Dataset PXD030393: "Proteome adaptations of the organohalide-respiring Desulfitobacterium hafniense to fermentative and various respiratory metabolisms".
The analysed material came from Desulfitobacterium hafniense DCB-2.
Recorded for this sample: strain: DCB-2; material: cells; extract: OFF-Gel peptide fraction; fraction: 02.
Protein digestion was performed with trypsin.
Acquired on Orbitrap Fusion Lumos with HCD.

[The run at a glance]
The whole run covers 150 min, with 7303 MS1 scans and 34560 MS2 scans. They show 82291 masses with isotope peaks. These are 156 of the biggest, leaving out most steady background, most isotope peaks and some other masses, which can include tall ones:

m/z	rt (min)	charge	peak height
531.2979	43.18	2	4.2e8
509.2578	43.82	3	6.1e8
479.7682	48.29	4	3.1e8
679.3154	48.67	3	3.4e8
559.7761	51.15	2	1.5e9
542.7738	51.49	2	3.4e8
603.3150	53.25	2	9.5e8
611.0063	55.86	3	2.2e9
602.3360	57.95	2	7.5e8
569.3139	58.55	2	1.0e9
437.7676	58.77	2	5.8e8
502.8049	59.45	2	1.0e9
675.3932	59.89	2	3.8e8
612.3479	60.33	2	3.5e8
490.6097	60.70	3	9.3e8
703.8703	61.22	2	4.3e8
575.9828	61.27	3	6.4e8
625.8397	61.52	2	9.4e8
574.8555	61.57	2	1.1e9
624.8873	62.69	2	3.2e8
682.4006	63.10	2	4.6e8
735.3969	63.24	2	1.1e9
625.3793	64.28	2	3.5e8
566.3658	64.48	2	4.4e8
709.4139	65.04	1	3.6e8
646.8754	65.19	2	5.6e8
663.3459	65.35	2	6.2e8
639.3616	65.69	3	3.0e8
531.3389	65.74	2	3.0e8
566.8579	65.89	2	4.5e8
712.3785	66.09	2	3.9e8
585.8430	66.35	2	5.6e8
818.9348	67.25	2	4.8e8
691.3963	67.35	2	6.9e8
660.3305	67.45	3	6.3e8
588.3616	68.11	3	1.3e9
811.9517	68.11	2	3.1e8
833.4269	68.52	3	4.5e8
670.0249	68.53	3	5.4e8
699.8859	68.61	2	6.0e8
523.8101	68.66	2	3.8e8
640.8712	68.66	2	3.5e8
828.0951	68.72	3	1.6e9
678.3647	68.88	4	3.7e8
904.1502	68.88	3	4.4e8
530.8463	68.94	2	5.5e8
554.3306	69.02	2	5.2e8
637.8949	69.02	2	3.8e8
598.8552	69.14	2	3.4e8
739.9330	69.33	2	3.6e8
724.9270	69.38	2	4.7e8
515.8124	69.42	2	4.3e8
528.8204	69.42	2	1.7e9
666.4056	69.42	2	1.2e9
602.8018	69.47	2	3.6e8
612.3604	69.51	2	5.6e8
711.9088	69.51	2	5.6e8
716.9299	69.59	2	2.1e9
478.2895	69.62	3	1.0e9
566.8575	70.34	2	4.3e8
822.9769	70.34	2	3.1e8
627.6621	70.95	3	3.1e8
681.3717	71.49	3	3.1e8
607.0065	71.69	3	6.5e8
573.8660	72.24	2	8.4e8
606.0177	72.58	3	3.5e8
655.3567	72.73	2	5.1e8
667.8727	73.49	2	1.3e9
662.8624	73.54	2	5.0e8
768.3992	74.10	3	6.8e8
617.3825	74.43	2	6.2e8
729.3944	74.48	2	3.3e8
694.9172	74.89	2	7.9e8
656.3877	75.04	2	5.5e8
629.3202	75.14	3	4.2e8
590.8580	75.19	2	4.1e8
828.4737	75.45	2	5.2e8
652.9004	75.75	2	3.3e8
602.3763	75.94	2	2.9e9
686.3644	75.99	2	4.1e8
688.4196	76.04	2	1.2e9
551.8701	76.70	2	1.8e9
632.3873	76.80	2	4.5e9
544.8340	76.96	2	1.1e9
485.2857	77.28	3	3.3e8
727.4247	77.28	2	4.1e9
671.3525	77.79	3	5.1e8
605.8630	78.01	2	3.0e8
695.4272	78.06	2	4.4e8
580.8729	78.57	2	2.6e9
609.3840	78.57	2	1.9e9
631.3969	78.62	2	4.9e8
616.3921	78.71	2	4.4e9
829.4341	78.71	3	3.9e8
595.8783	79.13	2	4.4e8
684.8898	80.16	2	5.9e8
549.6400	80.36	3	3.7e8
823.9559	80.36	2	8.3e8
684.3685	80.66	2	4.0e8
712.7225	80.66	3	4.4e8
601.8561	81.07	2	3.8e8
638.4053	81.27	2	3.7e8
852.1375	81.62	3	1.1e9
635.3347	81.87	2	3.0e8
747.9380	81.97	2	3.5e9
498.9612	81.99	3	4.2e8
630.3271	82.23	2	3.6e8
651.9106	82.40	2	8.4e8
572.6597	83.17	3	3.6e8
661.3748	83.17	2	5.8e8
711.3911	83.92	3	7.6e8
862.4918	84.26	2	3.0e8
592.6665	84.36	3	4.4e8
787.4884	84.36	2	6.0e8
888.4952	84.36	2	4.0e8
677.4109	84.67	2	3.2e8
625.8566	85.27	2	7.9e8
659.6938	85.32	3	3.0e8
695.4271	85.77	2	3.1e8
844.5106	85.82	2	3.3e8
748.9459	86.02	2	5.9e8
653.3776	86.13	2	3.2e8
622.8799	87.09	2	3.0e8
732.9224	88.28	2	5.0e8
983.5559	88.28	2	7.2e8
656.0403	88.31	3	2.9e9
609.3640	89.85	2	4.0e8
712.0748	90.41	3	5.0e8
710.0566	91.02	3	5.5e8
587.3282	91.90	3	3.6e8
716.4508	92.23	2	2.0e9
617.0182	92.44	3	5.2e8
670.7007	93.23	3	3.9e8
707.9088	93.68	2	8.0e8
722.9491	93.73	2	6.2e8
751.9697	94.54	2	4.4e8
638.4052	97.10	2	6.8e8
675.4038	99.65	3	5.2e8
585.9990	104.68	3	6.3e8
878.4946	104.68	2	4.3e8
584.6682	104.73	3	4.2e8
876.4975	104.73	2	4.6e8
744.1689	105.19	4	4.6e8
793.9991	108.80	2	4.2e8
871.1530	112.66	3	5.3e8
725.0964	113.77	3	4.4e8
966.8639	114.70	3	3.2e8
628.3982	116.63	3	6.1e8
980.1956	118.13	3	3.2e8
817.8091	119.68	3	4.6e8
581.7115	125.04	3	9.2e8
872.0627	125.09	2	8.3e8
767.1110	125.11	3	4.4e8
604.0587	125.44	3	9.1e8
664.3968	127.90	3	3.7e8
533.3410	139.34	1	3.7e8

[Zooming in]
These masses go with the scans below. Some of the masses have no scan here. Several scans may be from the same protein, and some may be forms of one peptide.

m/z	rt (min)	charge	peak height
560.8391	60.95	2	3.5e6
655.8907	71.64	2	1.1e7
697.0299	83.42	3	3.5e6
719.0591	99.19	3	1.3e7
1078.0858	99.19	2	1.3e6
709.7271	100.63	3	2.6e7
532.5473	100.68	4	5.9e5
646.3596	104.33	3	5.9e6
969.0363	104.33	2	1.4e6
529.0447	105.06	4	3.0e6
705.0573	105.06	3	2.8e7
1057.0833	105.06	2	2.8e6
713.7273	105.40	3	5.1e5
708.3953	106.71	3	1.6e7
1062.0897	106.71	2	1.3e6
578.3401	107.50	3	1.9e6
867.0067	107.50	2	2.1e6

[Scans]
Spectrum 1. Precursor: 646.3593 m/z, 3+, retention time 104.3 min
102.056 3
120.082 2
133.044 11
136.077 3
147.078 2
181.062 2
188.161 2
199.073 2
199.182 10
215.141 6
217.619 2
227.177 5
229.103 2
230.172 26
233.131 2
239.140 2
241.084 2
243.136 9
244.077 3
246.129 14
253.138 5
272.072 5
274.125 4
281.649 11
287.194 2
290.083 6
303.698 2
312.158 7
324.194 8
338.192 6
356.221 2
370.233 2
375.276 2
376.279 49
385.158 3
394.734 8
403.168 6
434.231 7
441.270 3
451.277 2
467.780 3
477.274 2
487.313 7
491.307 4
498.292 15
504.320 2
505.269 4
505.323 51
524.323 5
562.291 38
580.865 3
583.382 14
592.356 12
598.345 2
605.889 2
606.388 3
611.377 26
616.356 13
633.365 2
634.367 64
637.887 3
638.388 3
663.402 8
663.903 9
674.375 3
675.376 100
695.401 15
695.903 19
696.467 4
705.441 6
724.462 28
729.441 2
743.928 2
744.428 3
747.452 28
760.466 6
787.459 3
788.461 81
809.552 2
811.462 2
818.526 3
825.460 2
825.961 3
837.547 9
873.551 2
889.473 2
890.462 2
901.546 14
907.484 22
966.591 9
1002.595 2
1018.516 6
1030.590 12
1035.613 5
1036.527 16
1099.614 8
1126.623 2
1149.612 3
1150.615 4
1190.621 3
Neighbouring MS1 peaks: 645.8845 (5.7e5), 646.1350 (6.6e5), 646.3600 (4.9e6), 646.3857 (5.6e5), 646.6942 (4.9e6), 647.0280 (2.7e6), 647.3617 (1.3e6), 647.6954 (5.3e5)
Annotation:
- 376.279: y1 +K[TMT6plex]
- 505.323: y2 +E
- 634.367: y3 +E
- 747.452: y4 +L
- 907.484: y5 +C[Carbamidomethyl]
- 1036.527: y6 +E
- 1149.612: y7 +I
- 287.194: b1 +[TMT6plex]-G
- 434.231: b2 +M[Oxidation]
- 505.269: b3 +A
- 562.291: b4 +G
- 675.376: b5 +I
- 788.461: b6 +L
- 901.546: b7 +I
- 1030.590: b8 +E
- 1190.621: b9 +C[Carbamidomethyl]
- 487.313: y2-H2O
- 616.356: y3-H2O
- 729.441: y4-H2O
- 889.473: y5-H2O
- 890.462: y5-NH3
- 1018.516: y6-H2O
- 370.233: b2-CH4SO
- 441.270: b3-CH4SO
- 498.292: b4-CH4SO
- 611.377: b5-CH4SO
- 724.462: b6-CH4SO
- 837.547: b7-CH4SO
- 966.591: b8-CH4SO
- 1126.623: b9-CH4SO
- 477.274: a3
- 760.466: a6
- 873.551: a7
- 1002.595: a8
- 199.182: IL-CO internal
- 215.141: IE-CO internal
- 227.177: IL internal
- 243.136: IE internal
- 246.129: C[Carbamidomethyl]L-CO internal
- 272.072: EC[Carbamidomethyl]-H2O internal
- 274.125: C[Carbamidomethyl]L internal
- 290.083: EC[Carbamidomethyl] internal
- 356.221: LIE internal
- 385.158: IEC[Carbamidomethyl]-H2O internal
- 403.168: IEC[Carbamidomethyl] internal
- 102.056: imm(E)
- 133.044: imm(C(cam))
- 230.172: whole tag
- 1150.615: y7 13C
Putative IDs:
- [TMT6plex]-GM[Oxidation]AGILIEC[Carbamidomethyl]LEEK[TMT6plex]	99%

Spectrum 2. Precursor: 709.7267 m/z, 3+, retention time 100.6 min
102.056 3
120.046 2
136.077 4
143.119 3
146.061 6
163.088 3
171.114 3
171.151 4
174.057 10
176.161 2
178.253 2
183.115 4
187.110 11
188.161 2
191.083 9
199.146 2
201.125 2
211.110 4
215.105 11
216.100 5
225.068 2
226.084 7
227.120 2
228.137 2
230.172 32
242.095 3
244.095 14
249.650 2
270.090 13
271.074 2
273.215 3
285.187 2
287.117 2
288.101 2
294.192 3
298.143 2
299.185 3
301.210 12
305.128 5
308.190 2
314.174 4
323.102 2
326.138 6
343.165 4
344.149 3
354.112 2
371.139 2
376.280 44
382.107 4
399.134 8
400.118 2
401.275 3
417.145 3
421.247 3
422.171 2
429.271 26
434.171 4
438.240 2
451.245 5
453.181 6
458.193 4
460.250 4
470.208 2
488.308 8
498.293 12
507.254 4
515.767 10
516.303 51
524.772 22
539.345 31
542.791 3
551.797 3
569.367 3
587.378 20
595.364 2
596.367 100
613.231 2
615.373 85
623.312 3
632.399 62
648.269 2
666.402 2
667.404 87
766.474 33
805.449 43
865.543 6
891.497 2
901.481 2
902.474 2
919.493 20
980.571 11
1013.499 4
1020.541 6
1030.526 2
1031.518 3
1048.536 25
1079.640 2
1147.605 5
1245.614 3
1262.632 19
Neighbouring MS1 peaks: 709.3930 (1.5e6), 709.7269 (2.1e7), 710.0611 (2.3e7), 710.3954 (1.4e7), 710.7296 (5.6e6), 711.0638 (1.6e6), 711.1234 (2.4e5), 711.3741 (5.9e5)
Annotation:
- 376.280: y1 +K[TMT6plex]
- 539.345: y2 +Y
- 596.367: y3 +G
- 667.404: y4 +A
- 766.474: y5 +V
- 865.543: y6 +V
- 980.571: y7 +D
- 1079.640: y8 +V
- 301.210: b1 +[TMT6plex]-A
- 429.271: b2 +Q
- 516.303: b3 +S
- 615.373: b4 +V
- 805.449: b5 +W[Trp->Kynurenin]
- 919.493: b6 +N
- 1048.536: b7 +E
- 1147.605: b8 +V
- 1262.632: b9 +D
- 498.293: b3-H2O
- 901.481: b6-H2O
- 902.474: b6-NH3
- 1030.526: b7-H2O
- 1031.518: b7-NH3
- 1245.614: b9-NH3
- 273.215: a1
- 401.275: a2
- 488.308: a3
- 587.378: a4
- 891.497: a6
- 1020.541: a7
- 143.119: VA-CO internal
- 171.114: VA internal
- 171.151: VV-CO internal
- 187.110: SV internal
- 199.146: VV internal
- 215.105: VD internal
- 216.100: QS internal
- 226.084: NE-H2O internal
- 228.137: VAG internal
- 244.095: NE internal
- 305.128: W[Trp->Kynurenin]N internal
- 314.174: VDV internal
- 326.138: EVD-H2O internal
- 343.165: NEV internal
- 344.149: EVD internal
- 434.171: W[Trp->Kynurenin]NE internal
- 458.193: NEVD internal
- 102.056: imm(E)
- 136.077: imm(Y)
- 230.172: whole tag
Putative IDs:
- [TMT6plex]-AQSVW[Trp->Kynurenin]NEVDVVAGYK[TMT6plex]	90%

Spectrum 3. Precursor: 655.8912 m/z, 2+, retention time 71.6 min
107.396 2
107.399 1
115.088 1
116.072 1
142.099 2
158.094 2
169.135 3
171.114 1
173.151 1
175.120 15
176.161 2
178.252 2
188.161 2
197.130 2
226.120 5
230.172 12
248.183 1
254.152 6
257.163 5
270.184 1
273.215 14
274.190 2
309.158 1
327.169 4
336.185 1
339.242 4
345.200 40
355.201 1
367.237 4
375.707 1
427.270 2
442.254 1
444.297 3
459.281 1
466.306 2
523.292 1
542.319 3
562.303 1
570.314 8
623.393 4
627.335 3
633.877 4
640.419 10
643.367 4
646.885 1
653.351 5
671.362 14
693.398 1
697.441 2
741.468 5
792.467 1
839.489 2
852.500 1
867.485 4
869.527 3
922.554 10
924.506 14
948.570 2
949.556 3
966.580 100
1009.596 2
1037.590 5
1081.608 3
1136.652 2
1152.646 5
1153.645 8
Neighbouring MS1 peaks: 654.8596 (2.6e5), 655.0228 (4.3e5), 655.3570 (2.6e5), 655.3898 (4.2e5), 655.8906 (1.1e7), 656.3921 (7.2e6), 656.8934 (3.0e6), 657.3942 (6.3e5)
Annotation:
- 175.120: y1 +R
- 274.190: y2 +V
- 444.297: y4 +GI
- 640.419: y6 +PV
- 741.468: y7 +T
- 869.527: y8 +Q
- 966.580: y9 +P
- 345.200: b1 +[TMT6plex]-D
- 442.254: b2 +P
- 570.314: b3 +Q
- 671.362: b4 +T
- 867.485: b6 +PV
- 924.506: b7 +G
- 1037.590: b8 +I
- 1136.652: b9 +V
- 158.094: y1-NH3
- 257.163: y2-NH3
- 427.270: y4-NH3
- 623.393: y6-NH3
- 852.500: y8-NH3
- 948.570: y9-H2O
- 949.556: y9-NH3
- 653.351: b4-H2O
- 542.319: a3
- 643.367: a4
- 839.489: a6
- 1009.596: a8
- 646.885: precursor-H2O(2+)
- 169.135: PV-CO internal
- 171.114: GI internal
- 197.130: PV internal
- 226.120: PQ internal
- 254.152: PVG internal
- 270.184: VGI internal
- 309.158: PQT-H2O internal
- 327.169: PQT internal
- 355.201: TPVG internal
- 367.237: PVGI internal
- 466.306: PVGIV internal
- 523.292: PQTPV internal
- 230.172: whole tag
Putative IDs:
- [TMT6plex]-DPQTPVGIVR	99%

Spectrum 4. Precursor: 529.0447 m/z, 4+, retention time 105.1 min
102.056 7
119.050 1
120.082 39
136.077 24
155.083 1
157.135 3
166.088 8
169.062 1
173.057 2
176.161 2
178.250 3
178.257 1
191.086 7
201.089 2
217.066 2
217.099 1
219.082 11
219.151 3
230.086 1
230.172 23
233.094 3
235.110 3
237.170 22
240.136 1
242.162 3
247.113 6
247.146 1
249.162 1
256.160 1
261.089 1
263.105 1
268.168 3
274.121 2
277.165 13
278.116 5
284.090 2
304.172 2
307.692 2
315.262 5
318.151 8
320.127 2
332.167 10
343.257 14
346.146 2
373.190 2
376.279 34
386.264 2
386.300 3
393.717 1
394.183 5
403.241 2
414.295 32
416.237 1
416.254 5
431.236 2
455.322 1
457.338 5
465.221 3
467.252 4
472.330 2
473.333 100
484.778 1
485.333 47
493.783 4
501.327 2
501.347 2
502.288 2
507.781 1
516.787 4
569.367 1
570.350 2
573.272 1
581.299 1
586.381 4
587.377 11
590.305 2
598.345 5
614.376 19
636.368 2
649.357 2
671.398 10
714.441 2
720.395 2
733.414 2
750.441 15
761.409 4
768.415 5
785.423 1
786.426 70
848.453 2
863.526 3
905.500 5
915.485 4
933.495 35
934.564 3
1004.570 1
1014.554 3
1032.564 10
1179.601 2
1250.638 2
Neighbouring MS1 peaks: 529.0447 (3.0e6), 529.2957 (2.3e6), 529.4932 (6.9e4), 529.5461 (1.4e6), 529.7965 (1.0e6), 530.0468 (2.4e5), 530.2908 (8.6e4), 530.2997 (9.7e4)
Annotation:
- 376.279: y1 +K[TMT6plex]
- 473.333: y2 +P
- 237.170: y2(2+)
- 587.377: y3 +N
- 750.441: y4 +Y
- 863.526: y5 +I
- 934.564: y6 +A
- 343.257: b1 +[TMT6plex]-L
- 414.295: b2 +A
- 485.333: b3 +A
- 614.376: b4 +E
- 671.398: b5 +G
- 786.426: b6 +D
- 933.495: b7 +F
- 1032.564: b8 +V
- 1179.601: b9 +M[Oxidation]
- 1250.638: b10 +A
- 455.322: y2-H2O
- 569.367: y3-H2O
- 570.350: y3-NH3
- 733.414: y4-NH3
- 768.415: b6-H2O
- 915.485: b7-H2O
- 1014.554: b8-H2O
- 315.262: a1
- 386.300: a2
- 457.338: a3
- 586.381: a4
- 905.500: a7
- 1004.570: a8
- 173.057: GD internal
- 191.086: M[Oxidation]A-CO internal
- 201.089: AE internal
- 219.082: M[Oxidation]A internal
- 219.151: FV-CO internal
- 235.110: DF-CO internal
- 247.113: VM[Oxidation] internal
- 247.146: FV internal
- 263.105: DF internal
- 278.116: YN internal
- 318.151: VM[Oxidation]A internal
- 320.127: GDF internal
- 332.167: M[Oxidation]AI internal
- 394.183: FVM[Oxidation] internal
- 431.236: VM[Oxidation]AI internal
- 465.221: FVM[Oxidation]A internal
- 102.056: imm(E)
- 120.082: imm(F)
- 136.077: imm(Y)
- 230.172: whole tag
Putative IDs:
- [TMT6plex]-LAAEGDFVM[Oxidation]AIYNPK[TMT6plex]	99%

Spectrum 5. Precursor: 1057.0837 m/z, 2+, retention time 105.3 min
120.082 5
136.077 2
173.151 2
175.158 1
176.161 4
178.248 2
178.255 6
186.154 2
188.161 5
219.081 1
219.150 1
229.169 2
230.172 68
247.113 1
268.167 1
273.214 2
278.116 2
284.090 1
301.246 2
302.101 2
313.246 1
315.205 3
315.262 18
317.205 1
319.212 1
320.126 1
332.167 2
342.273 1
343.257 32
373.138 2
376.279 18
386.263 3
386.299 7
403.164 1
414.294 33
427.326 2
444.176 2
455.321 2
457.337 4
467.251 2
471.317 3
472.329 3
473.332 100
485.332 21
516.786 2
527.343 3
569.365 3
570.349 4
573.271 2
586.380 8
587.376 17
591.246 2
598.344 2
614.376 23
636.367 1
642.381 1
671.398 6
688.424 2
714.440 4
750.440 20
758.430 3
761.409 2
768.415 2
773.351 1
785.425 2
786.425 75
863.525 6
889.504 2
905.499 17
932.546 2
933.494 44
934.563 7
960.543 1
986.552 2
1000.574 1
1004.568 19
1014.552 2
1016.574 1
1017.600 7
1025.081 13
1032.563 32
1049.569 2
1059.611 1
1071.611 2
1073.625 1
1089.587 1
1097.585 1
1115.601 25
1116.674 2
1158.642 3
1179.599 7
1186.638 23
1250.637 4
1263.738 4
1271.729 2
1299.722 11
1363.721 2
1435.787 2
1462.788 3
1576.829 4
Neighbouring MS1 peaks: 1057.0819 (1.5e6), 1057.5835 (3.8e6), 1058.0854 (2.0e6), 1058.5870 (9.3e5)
Same neutral mass as scan 4, in a different charge state and at about the same time. The peaks in common include that scan's b9, b10, y1, y2, y3, y4, y5 and y6.
Annotation:
- 376.279: y1 +K[TMT6plex]
- 473.332: y2 +P
- 587.376: y3 +N
- 750.440: y4 +Y
- 863.525: y5 +I
- 934.563: y6 +A
- 343.257: b1 +[TMT6plex]-L
- 414.294: b2 +A
- 485.332: b3 +A
- 614.376: b4 +E
- 671.398: b5 +G
- 786.425: b6 +D
- 933.494: b7 +F
- 1032.563: b8 +V
- 1179.599: b9 +M[Oxidation]
- 1250.637: b10 +A
- 1363.721: b11 +I
- 455.321: y2-H2O
- 569.365: y3-H2O
- 570.349: y3-NH3
- 1017.600: y7-CH4SO
- 1116.674: y8-CH4SO
- 1263.738: y9-CH4SO
- 1435.787: y11-CH4SO
- 768.415: b6-H2O
- 1014.552: b8-H2O
- 1115.601: b9-CH4SO
- 1186.638: b10-CH4SO
- 1299.722: b11-CH4SO
- 1462.788: b12-CH4SO
- 1576.829: b13-CH4SO
- 315.262: a1
- 386.299: a2
- 457.337: a3
- 586.380: a4
- 758.430: a6
- 905.499: a7
- 1004.568: a8
- 1025.081: precursor-CH4SO(2+)
- 219.081: M[Oxidation]A internal
- 247.113: VM[Oxidation] internal
- 278.116: YN internal
- 284.090: EGD-H2O internal
- 302.101: EGD internal
- 320.126: GDF internal
- 332.167: M[Oxidation]AI internal
- 373.138: AEGD internal
- 120.082: imm(F)
- 136.077: imm(Y)
- 230.172: whole tag
Putative IDs:
- [TMT6plex]-LAAEGDFVM[Oxidation]AIYNPK[TMT6plex]	99%

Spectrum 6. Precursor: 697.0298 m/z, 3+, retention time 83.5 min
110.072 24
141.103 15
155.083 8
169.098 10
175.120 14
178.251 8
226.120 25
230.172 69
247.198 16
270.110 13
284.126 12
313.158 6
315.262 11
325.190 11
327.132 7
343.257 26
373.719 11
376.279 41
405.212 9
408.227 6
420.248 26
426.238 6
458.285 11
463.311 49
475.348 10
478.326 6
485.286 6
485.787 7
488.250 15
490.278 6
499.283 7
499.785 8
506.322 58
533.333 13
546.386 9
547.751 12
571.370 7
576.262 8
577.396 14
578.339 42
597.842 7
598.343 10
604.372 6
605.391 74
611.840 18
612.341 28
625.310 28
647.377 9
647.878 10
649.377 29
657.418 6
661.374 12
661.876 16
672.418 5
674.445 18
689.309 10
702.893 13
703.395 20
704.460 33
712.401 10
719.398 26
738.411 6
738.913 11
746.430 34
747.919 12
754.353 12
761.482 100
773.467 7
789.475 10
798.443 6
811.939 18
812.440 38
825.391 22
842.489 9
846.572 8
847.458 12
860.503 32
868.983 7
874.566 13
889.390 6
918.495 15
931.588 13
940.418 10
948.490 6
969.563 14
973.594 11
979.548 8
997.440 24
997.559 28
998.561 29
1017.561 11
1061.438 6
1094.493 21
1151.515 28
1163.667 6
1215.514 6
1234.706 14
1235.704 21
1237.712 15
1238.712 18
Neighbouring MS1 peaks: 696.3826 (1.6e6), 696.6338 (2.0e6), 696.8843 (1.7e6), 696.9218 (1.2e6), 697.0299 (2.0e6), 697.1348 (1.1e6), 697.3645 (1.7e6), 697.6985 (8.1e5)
Annotation:
- 175.120: y1 +R
- 405.212: y3 +TQ[Deamidated]
- 689.309: y5 +HM[Oxidation]
- 889.390: y7 +AE
- 1061.438: y9 +GD
- 1215.514: y11 +GP
- 343.257: b1 +[TMT6plex]-I
- 506.322: b2 +Y
- 605.391: b3 +V
- 704.460: b4 +V
- 761.482: b5 +G
- 874.566: b6 +I
- 931.588: b7 +G
- 488.250: y4-CH4SO
- 625.310: y5-CH4SO
- 754.353: y6-CH4SO
- 825.391: y7-CH4SO
- 940.418: y8-CH4SO
- 997.440: y9-CH4SO
- 1094.493: y10-CH4SO
- 1151.515: y11-CH4SO
- 315.262: a1
- 478.326: a2
- 577.396: a3
- 846.572: a6
- 270.110: PGD internal
- 325.190: GIGP internal
- 327.132: GPGD internal
- 110.072: imm(H)
- 230.172: whole tag
Putative IDs:
- [TMT6plex]-IYVVGIGPGDAEHM[Oxidation]TQ[Deamidated]R	90%
- [TMT6plex]-IYVVGIGPGDAEH[Oxidation]MTQ[Deamidated]R	5%
The peaks do not settle the modification site.

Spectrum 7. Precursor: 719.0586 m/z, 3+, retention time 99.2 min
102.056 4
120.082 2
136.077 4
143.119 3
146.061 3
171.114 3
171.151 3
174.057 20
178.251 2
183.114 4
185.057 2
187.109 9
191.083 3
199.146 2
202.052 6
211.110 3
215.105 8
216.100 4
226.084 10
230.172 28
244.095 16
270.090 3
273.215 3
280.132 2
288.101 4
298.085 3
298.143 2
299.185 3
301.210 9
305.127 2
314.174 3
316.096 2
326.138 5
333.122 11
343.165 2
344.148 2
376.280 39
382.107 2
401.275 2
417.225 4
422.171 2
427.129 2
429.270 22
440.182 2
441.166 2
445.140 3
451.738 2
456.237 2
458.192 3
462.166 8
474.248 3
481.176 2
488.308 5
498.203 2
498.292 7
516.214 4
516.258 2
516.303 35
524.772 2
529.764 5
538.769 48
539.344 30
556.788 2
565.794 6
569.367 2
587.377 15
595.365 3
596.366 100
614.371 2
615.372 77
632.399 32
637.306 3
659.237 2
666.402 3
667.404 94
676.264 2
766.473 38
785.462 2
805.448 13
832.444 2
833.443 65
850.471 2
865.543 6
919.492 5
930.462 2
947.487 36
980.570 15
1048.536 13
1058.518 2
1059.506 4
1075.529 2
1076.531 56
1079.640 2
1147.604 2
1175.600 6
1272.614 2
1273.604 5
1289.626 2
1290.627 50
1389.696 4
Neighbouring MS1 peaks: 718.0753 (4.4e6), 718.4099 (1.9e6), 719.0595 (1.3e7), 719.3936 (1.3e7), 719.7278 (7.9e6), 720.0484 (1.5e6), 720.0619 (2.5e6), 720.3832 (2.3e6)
Against scan 2, the neutral mass is about 28.00 Da heavier. Shared peaks include that scan's y1, y2, y3, y4, y5, y6, y7 and y8. Moved by the same mass: that scan's b5 to 833.443, b6 to 947.487, b7 to 1076.531, b8 to 1175.600, b9 to 1290.627.
Annotation:
- 376.280: y1 +K[TMT6plex]
- 539.344: y2 +Y
- 596.366: y3 +G
- 667.404: y4 +A
- 766.473: y5 +V
- 865.543: y6 +V
- 980.570: y7 +D
- 1079.640: y8 +V
- 301.210: b1 +[TMT6plex]-A
- 429.270: b2 +Q
- 516.303: b3 +S
- 615.372: b4 +V
- 833.443: b5 +W[Dioxidation]
- 947.487: b6 +N
- 1076.531: b7 +E
- 1175.600: b8 +V
- 1290.627: b9 +D
- 1389.696: b10 +V
- 498.292: b3-H2O
- 930.462: b6-NH3
- 1058.518: b7-H2O
- 1059.506: b7-NH3
- 1272.614: b9-H2O
- 1273.604: b9-NH3
- 273.215: a1
- 401.275: a2
- 488.308: a3
- 587.377: a4
- 805.448: a5
- 919.492: a6
- 1048.536: a7
- 1147.604: a8
- 143.119: VA-CO internal
- 171.114: VA internal
- 171.151: VV-CO internal
- 187.109: SV internal
- 199.146: VV internal
- 215.105: VD internal
- 216.100: QS internal
- 226.084: NE-H2O internal
- 244.095: NE internal
- 305.127: W[Dioxidation]N-CO internal
- 314.174: VDV internal
- 326.138: EVD-H2O internal
- 333.122: W[Dioxidation]N internal
- 343.165: NEV internal
- 344.148: EVD internal
- 458.192: NEVD internal
- 462.166: W[Dioxidation]NE internal
- 102.056: imm(E)
- 136.077: imm(Y)
- 230.172: whole tag
Putative IDs:
- [TMT6plex]-AQSVW[Dioxidation]NEVDVVAGYK[TMT6plex]	90%

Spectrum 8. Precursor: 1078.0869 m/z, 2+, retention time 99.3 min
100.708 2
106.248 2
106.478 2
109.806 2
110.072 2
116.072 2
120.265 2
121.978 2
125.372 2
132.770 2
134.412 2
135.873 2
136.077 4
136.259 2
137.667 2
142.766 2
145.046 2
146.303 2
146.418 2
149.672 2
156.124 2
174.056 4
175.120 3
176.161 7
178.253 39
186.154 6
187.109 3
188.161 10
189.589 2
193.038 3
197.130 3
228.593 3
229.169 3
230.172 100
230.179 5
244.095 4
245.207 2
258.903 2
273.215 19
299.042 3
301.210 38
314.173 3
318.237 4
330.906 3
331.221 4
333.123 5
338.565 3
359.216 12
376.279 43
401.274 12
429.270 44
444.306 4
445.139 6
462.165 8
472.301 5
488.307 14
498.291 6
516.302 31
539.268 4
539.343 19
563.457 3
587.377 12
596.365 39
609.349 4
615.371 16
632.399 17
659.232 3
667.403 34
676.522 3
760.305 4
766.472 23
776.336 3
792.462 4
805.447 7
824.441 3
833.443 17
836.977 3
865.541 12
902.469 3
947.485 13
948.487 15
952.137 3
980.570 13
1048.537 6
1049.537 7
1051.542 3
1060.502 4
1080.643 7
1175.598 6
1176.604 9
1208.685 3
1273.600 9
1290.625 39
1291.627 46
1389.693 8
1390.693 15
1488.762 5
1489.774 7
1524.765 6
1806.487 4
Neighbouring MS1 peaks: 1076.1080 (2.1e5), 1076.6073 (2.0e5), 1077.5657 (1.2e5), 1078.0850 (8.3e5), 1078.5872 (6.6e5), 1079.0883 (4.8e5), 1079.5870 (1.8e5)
Same neutral mass as scan 7, in a different charge state and at about the same time. Recurring here: that scan's b10, y1, y2, y3, y4, y5, y6 and y7.
Annotation:
- 376.279: y1 +K[TMT6plex]
- 539.343: y2 +Y
- 596.365: y3 +G
- 667.403: y4 +A
- 766.472: y5 +V
- 865.541: y6 +V
- 980.570: y7 +D
- 1208.685: y9 +EV
- 301.210: b1 +[TMT6plex]-A
- 429.270: b2 +Q
- 516.302: b3 +S
- 615.371: b4 +V
- 833.443: b5 +W[Dioxidation]
- 947.485: b6 +N
- 1175.598: b8 +EV
- 1290.625: b9 +D
- 1389.693: b10 +V
- 1488.762: b11 +V
- 498.291: b3-H2O
- 1273.600: b9-NH3
- 273.215: a1
- 401.274: a2
- 488.307: a3
- 587.377: a4
- 805.447: a5
- 187.109: SV internal
- 244.095: NE internal
- 314.173: VDV internal
- 333.123: W[Dioxidation]N internal
- 462.165: W[Dioxidation]NE internal
- 136.077: imm(Y)
- 230.172: whole tag
- 948.487: b6 13C
- 1176.604: b8 13C
- 1291.627: b9 13C
- 1489.774: b11 13C
Putative IDs:
- [TMT6plex]-AQSVW[Dioxidation]NEVDVVAGYK[TMT6plex]	90%

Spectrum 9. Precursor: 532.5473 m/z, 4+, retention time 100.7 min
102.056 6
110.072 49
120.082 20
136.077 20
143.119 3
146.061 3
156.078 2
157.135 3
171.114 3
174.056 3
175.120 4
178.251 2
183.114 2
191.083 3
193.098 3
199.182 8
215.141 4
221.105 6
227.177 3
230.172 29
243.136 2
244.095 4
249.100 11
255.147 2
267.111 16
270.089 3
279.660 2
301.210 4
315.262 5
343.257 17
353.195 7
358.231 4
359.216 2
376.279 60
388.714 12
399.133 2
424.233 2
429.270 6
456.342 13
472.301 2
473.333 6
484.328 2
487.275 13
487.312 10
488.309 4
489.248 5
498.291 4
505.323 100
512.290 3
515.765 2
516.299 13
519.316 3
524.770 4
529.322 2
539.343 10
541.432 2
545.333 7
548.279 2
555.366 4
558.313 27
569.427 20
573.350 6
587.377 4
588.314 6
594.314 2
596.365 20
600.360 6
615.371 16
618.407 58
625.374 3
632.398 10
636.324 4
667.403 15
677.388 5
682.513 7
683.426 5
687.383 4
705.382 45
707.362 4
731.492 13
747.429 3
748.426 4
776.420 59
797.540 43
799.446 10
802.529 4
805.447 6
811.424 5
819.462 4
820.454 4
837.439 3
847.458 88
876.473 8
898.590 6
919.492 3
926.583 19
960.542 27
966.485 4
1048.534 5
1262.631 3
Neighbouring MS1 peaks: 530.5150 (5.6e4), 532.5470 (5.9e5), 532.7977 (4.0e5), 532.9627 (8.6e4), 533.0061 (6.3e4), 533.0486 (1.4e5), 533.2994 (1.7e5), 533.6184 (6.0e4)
Same neutral mass as scan 2, in a different charge state and at about the same time. The peaks in common include scan 2's b5, b6, b7, b9, y1, y2, y3 and y4.
Annotation:
- 376.279: y1 +K[TMT6plex]
- 539.343: y2 +Y
- 596.365: y3 +G
- 667.403: y4 +A
- 301.210: b1 +[TMT6plex]-A
- 429.270: b2 +Q
- 516.299: b3 +S
- 615.371: b4 +V
- 805.447: b5 +W[Trp->Kynurenin]
- 919.492: b6 +N
- 1048.534: b7 +E
- 1262.631: b9 +VD
- 498.291: b3-H2O
- 488.309: a3
- 587.377: a4
- 102.056: imm(E)
- 136.077: imm(Y)
- 230.172: whole tag
Putative IDs:
- [TMT6plex]-AQSVW[Trp->Kynurenin]NEVDVVAGYK[TMT6plex]	90%

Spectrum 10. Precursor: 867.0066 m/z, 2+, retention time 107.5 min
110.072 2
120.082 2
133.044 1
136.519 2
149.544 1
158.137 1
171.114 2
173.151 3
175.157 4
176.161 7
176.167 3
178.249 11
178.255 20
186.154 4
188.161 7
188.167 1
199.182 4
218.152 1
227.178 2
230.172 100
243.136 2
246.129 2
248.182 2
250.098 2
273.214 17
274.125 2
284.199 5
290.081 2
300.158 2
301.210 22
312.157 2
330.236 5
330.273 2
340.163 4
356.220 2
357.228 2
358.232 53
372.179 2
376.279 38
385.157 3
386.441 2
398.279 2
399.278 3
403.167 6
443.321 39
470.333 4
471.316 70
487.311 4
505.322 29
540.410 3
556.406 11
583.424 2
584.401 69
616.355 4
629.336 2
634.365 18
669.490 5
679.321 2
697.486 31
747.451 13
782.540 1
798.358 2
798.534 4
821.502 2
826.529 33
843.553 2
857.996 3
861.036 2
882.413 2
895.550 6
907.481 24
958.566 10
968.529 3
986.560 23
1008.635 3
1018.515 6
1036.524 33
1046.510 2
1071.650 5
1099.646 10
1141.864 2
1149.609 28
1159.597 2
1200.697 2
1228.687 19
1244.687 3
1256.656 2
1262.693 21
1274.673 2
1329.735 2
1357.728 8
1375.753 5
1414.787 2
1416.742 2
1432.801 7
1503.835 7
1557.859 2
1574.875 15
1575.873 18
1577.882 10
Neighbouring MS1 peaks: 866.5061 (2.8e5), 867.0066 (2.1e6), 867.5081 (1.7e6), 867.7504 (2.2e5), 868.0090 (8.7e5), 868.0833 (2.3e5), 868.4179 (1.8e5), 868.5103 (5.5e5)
Compared with scan 1, the neutral mass is about 204.06 Da lighter. Shared peaks include scan 1's y1, y2, y3, y4, y5, y6 and y7. Moved by the same mass: scan 1's b3 to 301.210 (b1 here), b4 to 358.232 (b2 here), b5 to 471.316 (b3 here), b6 to 584.401 (b4 here), b7 to 697.486 (b5 here).
Annotation:
- 376.279: y1 +K[TMT6plex]
- 505.322: y2 +E
- 634.365: y3 +E
- 747.451: y4 +L
- 907.481: y5 +C[Carbamidomethyl]
- 1036.524: y6 +E
- 1149.609: y7 +I
- 1262.693: y8 +L
- 1432.801: y10 +GI
- 301.210: b1 +[TMT6plex]-A
- 358.232: b2 +G
- 471.316: b3 +I
- 584.401: b4 +L
- 697.486: b5 +I
- 826.529: b6 +E
- 986.560: b7 +C[Carbamidomethyl]
- 1099.646: b8 +L
- 1228.687: b9 +E
- 1357.728: b10 +E
- 487.311: y2-H2O
- 616.355: y3-H2O
- 1018.515: y6-H2O
- 1244.687: y8-H2O
- 1414.787: y10-H2O
- 273.214: a1
- 330.236: a2
- 443.321: a3
- 556.406: a4
- 669.490: a5
- 798.534: a6
- 958.566: a7
- 1071.650: a8
- 1200.697: a9
- 1329.735: a10
- 857.996: precursor-H2O(2+)
- 171.114: GI internal
- 199.182: IL-CO internal
- 227.178: IL internal
- 243.136: IE internal
- 246.129: C[Carbamidomethyl]L-CO internal
- 274.125: C[Carbamidomethyl]L internal
- 284.199: GIL internal
- 290.081: EC[Carbamidomethyl] internal
- 356.220: LIE internal
- 372.179: LEE internal
- 385.157: IEC[Carbamidomethyl]-H2O internal
- 403.167: IEC[Carbamidomethyl] internal
- 133.044: imm(C(cam))
- 230.172: whole tag
Putative IDs:
- [TMT6plex]-AGILIEC[Carbamidomethyl]LEEK[TMT6plex]	99%

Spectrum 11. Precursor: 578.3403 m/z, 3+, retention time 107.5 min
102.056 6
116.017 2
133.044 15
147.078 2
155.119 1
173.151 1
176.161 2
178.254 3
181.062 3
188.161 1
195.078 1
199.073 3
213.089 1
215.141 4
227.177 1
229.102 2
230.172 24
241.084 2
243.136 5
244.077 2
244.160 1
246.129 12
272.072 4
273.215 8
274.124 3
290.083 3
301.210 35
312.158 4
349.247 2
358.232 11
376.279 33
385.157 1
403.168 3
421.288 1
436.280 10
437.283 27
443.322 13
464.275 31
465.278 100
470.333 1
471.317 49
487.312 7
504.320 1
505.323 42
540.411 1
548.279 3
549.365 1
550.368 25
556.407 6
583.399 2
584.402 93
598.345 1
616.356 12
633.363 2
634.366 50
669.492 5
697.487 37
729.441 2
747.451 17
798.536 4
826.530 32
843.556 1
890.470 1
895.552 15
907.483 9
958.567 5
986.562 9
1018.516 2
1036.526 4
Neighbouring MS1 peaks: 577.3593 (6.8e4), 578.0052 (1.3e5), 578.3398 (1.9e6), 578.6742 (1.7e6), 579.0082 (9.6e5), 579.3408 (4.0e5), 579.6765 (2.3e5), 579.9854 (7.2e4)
The same neutral mass as scan 10, in a different charge state and at about the same time. Recurring here: that scan's b6, b7, y1, y2, y3, y4, y5 and y6.
Annotation:
- 376.279: y1 +K[TMT6plex]
- 505.323: y2 +E
- 634.366: y3 +E
- 747.451: y4 +L
- 907.483: y5 +C[Carbamidomethyl]
- 1036.526: y6 +E
- 301.210: b1 +[TMT6plex]-A
- 358.232: b2 +G
- 471.317: b3 +I
- 584.402: b4 +L
- 697.487: b5 +I
- 826.530: b6 +E
- 986.562: b7 +C[Carbamidomethyl]
- 487.312: y2-H2O
- 244.160: y2-H2O(2+)
- 616.356: y3-H2O
- 729.441: y4-H2O
- 1018.516: y6-H2O
- 273.215: a1
- 443.322: a3
- 556.407: a4
- 669.492: a5
- 798.536: a6
- 958.567: a7
- 215.141: IE-CO internal
- 227.177: IL internal
- 243.136: IE internal
- 246.129: C[Carbamidomethyl]L-CO internal
- 272.072: EC[Carbamidomethyl]-H2O internal
- 274.124: C[Carbamidomethyl]L internal
- 290.083: EC[Carbamidomethyl] internal
- 385.157: IEC[Carbamidomethyl]-H2O internal
- 403.168: IEC[Carbamidomethyl] internal
- 102.056: imm(E)
- 133.044: imm(C(cam))
- 230.172: whole tag
Putative IDs:
- [TMT6plex]-AGILIEC[Carbamidomethyl]LEEK[TMT6plex]	99%

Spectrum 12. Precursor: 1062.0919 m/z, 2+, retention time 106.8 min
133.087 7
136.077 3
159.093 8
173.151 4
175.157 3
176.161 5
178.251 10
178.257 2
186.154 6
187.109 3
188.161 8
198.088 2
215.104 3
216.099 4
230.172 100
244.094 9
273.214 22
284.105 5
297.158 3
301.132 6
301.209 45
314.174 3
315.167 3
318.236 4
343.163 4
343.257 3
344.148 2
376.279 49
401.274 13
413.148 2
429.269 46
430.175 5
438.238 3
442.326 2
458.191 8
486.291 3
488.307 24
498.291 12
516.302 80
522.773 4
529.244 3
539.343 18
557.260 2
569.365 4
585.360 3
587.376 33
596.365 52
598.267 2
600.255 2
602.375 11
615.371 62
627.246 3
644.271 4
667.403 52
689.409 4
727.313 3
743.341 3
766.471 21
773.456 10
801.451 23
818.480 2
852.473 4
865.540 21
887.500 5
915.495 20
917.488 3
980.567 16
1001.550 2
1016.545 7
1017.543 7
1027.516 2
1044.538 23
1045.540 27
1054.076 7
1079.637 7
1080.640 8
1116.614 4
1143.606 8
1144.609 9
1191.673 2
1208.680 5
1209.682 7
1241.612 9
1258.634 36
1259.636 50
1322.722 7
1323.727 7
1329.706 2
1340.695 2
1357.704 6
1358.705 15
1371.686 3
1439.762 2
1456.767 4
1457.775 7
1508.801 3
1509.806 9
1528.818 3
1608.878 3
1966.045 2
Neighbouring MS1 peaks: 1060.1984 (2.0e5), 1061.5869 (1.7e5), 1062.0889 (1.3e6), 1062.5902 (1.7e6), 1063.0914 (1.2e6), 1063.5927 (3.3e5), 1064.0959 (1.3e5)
Against scan 2, this peptide measures about 3.99 Da lighter. The peaks in common include that scan's y1, y2, y3, y4, y5, y6, y7 and y8. Shifted by that mass: scan 2's b5 to 801.451, b6 to 915.495, b7 to 1044.538, b8 to 1143.606, b9 to 1258.634.
Annotation:
- 376.279: y1 +K[TMT6plex]
- 539.343: y2 +Y
- 596.365: y3 +G
- 667.403: y4 +A
- 766.471: y5 +V
- 865.540: y6 +V
- 980.567: y7 +D
- 1079.637: y8 +V
- 1208.680: y9 +E
- 1322.722: y10 +N
- 1508.801: y11 +W
- 301.209: b1 +[TMT6plex]-A
- 429.269: b2 +Q
- 516.302: b3 +S
- 615.371: b4 +V
- 801.451: b5 +W
- 915.495: b6 +N
- 1044.538: b7 +E
- 1143.606: b8 +V
- 1258.634: b9 +D
- 1357.704: b10 +V
- 1456.767: b11 +V
- 498.291: b3-H2O
- 1027.516: b7-NH3
- 1241.612: b9-NH3
- 1509.806: b12-H2O
- 273.214: a1
- 401.274: a2
- 488.307: a3
- 587.376: a4
- 773.456: a5
- 887.500: a6
- 1016.545: a7
- 1329.706: a10
- 187.109: SV internal
- 198.088: QS-H2O internal
- 215.104: VD internal
- 216.099: QS internal
- 244.094: NE internal
- 297.158: QSV-H2O internal
- 301.132: WN internal
- 314.174: VDV internal
- 315.167: QSV internal
- 343.163: NEV internal
- 344.148: EVD internal
- 430.175: WNE internal
- 458.191: NEVD internal
- 529.244: VWNE internal
- 136.077: imm(Y)
- 159.093: imm(W)
- 230.172: whole tag
- 1017.543: a7 13C
- 1045.540: b7 13C
- 1080.640: y8 13C
- 1144.609: b8 13C
- 1209.682: y9 13C
- 1259.636: b9 13C
- 1323.727: y10 13C
Putative IDs:
- [TMT6plex]-AQSVWNEVDVVAGYK[TMT6plex]	99%

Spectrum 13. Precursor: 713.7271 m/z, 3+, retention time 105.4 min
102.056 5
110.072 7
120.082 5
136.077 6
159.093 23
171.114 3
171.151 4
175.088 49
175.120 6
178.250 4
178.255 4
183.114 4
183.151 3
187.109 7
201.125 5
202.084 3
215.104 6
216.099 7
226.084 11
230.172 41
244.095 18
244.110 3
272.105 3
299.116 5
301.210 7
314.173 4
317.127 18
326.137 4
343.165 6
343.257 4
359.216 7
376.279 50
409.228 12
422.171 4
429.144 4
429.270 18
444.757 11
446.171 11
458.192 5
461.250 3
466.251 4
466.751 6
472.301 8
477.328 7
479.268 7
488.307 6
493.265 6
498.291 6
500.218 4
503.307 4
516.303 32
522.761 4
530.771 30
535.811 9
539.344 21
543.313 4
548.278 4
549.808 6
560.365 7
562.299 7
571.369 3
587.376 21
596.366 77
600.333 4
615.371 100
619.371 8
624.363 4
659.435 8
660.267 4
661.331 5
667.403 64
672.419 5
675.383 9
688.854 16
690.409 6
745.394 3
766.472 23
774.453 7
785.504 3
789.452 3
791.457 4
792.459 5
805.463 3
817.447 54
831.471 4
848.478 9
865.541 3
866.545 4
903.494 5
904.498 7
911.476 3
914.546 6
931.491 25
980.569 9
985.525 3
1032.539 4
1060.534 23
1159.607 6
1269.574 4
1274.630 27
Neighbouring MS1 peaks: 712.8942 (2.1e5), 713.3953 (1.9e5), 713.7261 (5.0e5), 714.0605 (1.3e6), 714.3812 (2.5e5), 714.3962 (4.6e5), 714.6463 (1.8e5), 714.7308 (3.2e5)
Relative to scan 12, the neutral mass is about 15.99 Da heavier. Recurring here: that scan's b4, y1, y2, y3, y4, y5, y6 and y7. Moved by the same mass: that scan's b5 to 817.447, b6 to 931.491, b7 to 1060.534, b8 to 1159.607, b9 to 1274.630.
Annotation:
- 376.279: y1 +K[TMT6plex]
- 539.344: y2 +Y
- 596.366: y3 +G
- 667.403: y4 +A
- 766.472: y5 +V
- 865.541: y6 +V
- 980.569: y7 +D
- 301.210: b1 +[TMT6plex]-A
- 429.270: b2 +Q
- 516.303: b3 +S
- 615.371: b4 +V
- 817.447: b5 +W[Oxidation]
- 931.491: b6 +N
- 1060.534: b7 +E
- 1159.607: b8 +V
- 1274.630: b9 +D
- 911.476: y14-NH3(2+)
- 498.291: b3-H2O
- 488.307: a3
- 587.376: a4
- 789.452: a5
- 903.494: a6
- 1032.539: a7
- 171.114: VA internal
- 187.109: SV internal
- 215.104: VD internal
- 216.099: QS internal
- 226.084: NE-H2O internal
- 244.095: NE internal
- 314.173: VDV internal
- 317.127: W[Oxidation]N internal
- 343.165: NEV internal
- 446.171: W[Oxidation]NE internal
- 458.192: NEVD internal
- 102.056: imm(E)
- 136.077: imm(Y)
- 159.093: imm(W)
- 230.172: whole tag
Putative IDs:
- [TMT6plex]-AQSVW[Oxidation]NEVDVVAGYK[TMT6plex]	90%

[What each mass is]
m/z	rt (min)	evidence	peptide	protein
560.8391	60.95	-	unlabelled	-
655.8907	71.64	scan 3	[TMT6plex]-DPQTPVGIVR	Precorrin-3B C17-methyltransferase (B8G238)
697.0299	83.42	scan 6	[TMT6plex]-IYVVGIGPGDAEHM[Oxidation]TQ[Deamidated]R (site uncertain)	Precorrin-3B C17-methyltransferase (B8G238)
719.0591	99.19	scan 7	[TMT6plex]-AQSVW[Dioxidation]NEVDVVAGYK[TMT6plex]	Precorrin-3B C17-methyltransferase (B8G238)
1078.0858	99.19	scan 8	[TMT6plex]-AQSVW[Dioxidation]NEVDVVAGYK[TMT6plex]	Precorrin-3B C17-methyltransferase (B8G238)
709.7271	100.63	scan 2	[TMT6plex]-AQSVW[Trp->Kynurenin]NEVDVVAGYK[TMT6plex]	Precorrin-3B C17-methyltransferase (B8G238)
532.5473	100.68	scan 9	[TMT6plex]-AQSVW[Trp->Kynurenin]NEVDVVAGYK[TMT6plex]	Precorrin-3B C17-methyltransferase (B8G238)
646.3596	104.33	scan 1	[TMT6plex]-GM[Oxidation]AGILIEC[Carbamidomethyl]LEEK[TMT6plex]	Precorrin-3B C17-methyltransferase (B8G238)
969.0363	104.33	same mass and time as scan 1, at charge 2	[TMT6plex]-GM[Oxidation]AGILIEC[Carbamidomethyl]LEEK[TMT6plex]	Precorrin-3B C17-methyltransferase (B8G238)
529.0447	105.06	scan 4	[TMT6plex]-LAAEGDFVM[Oxidation]AIYNPK[TMT6plex]	Precorrin-3B C17-methyltransferase (B8G238)
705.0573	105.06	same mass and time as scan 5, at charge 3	[TMT6plex]-LAAEGDFVM[Oxidation]AIYNPK[TMT6plex]	Precorrin-3B C17-methyltransferase (B8G238)
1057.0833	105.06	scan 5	[TMT6plex]-LAAEGDFVM[Oxidation]AIYNPK[TMT6plex]	Precorrin-3B C17-methyltransferase (B8G238)
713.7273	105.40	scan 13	[TMT6plex]-AQSVW[Oxidation]NEVDVVAGYK[TMT6plex]	Precorrin-3B C17-methyltransferase (B8G238)
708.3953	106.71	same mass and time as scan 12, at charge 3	[TMT6plex]-AQSVWNEVDVVAGYK[TMT6plex]	Precorrin-3B C17-methyltransferase (B8G238)
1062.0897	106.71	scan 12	[TMT6plex]-AQSVWNEVDVVAGYK[TMT6plex]	Precorrin-3B C17-methyltransferase (B8G238)
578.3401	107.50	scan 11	[TMT6plex]-AGILIEC[Carbamidomethyl]LEEK[TMT6plex]	Precorrin-3B C17-methyltransferase (B8G238)
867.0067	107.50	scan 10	[TMT6plex]-AGILIEC[Carbamidomethyl]LEEK[TMT6plex]	Precorrin-3B C17-methyltransferase (B8G238)

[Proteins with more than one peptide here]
- Scans 1, 2, 3, 4, 5, 6, 7, 8, 9, 10, 11, 12 and 13: 6 peptides of Precorrin-3B C17-methyltransferase (Dhaf_1300, B8G238). These scans cover residues 13-44, 96-108, 160-174 and 194-203 of its 253 residues.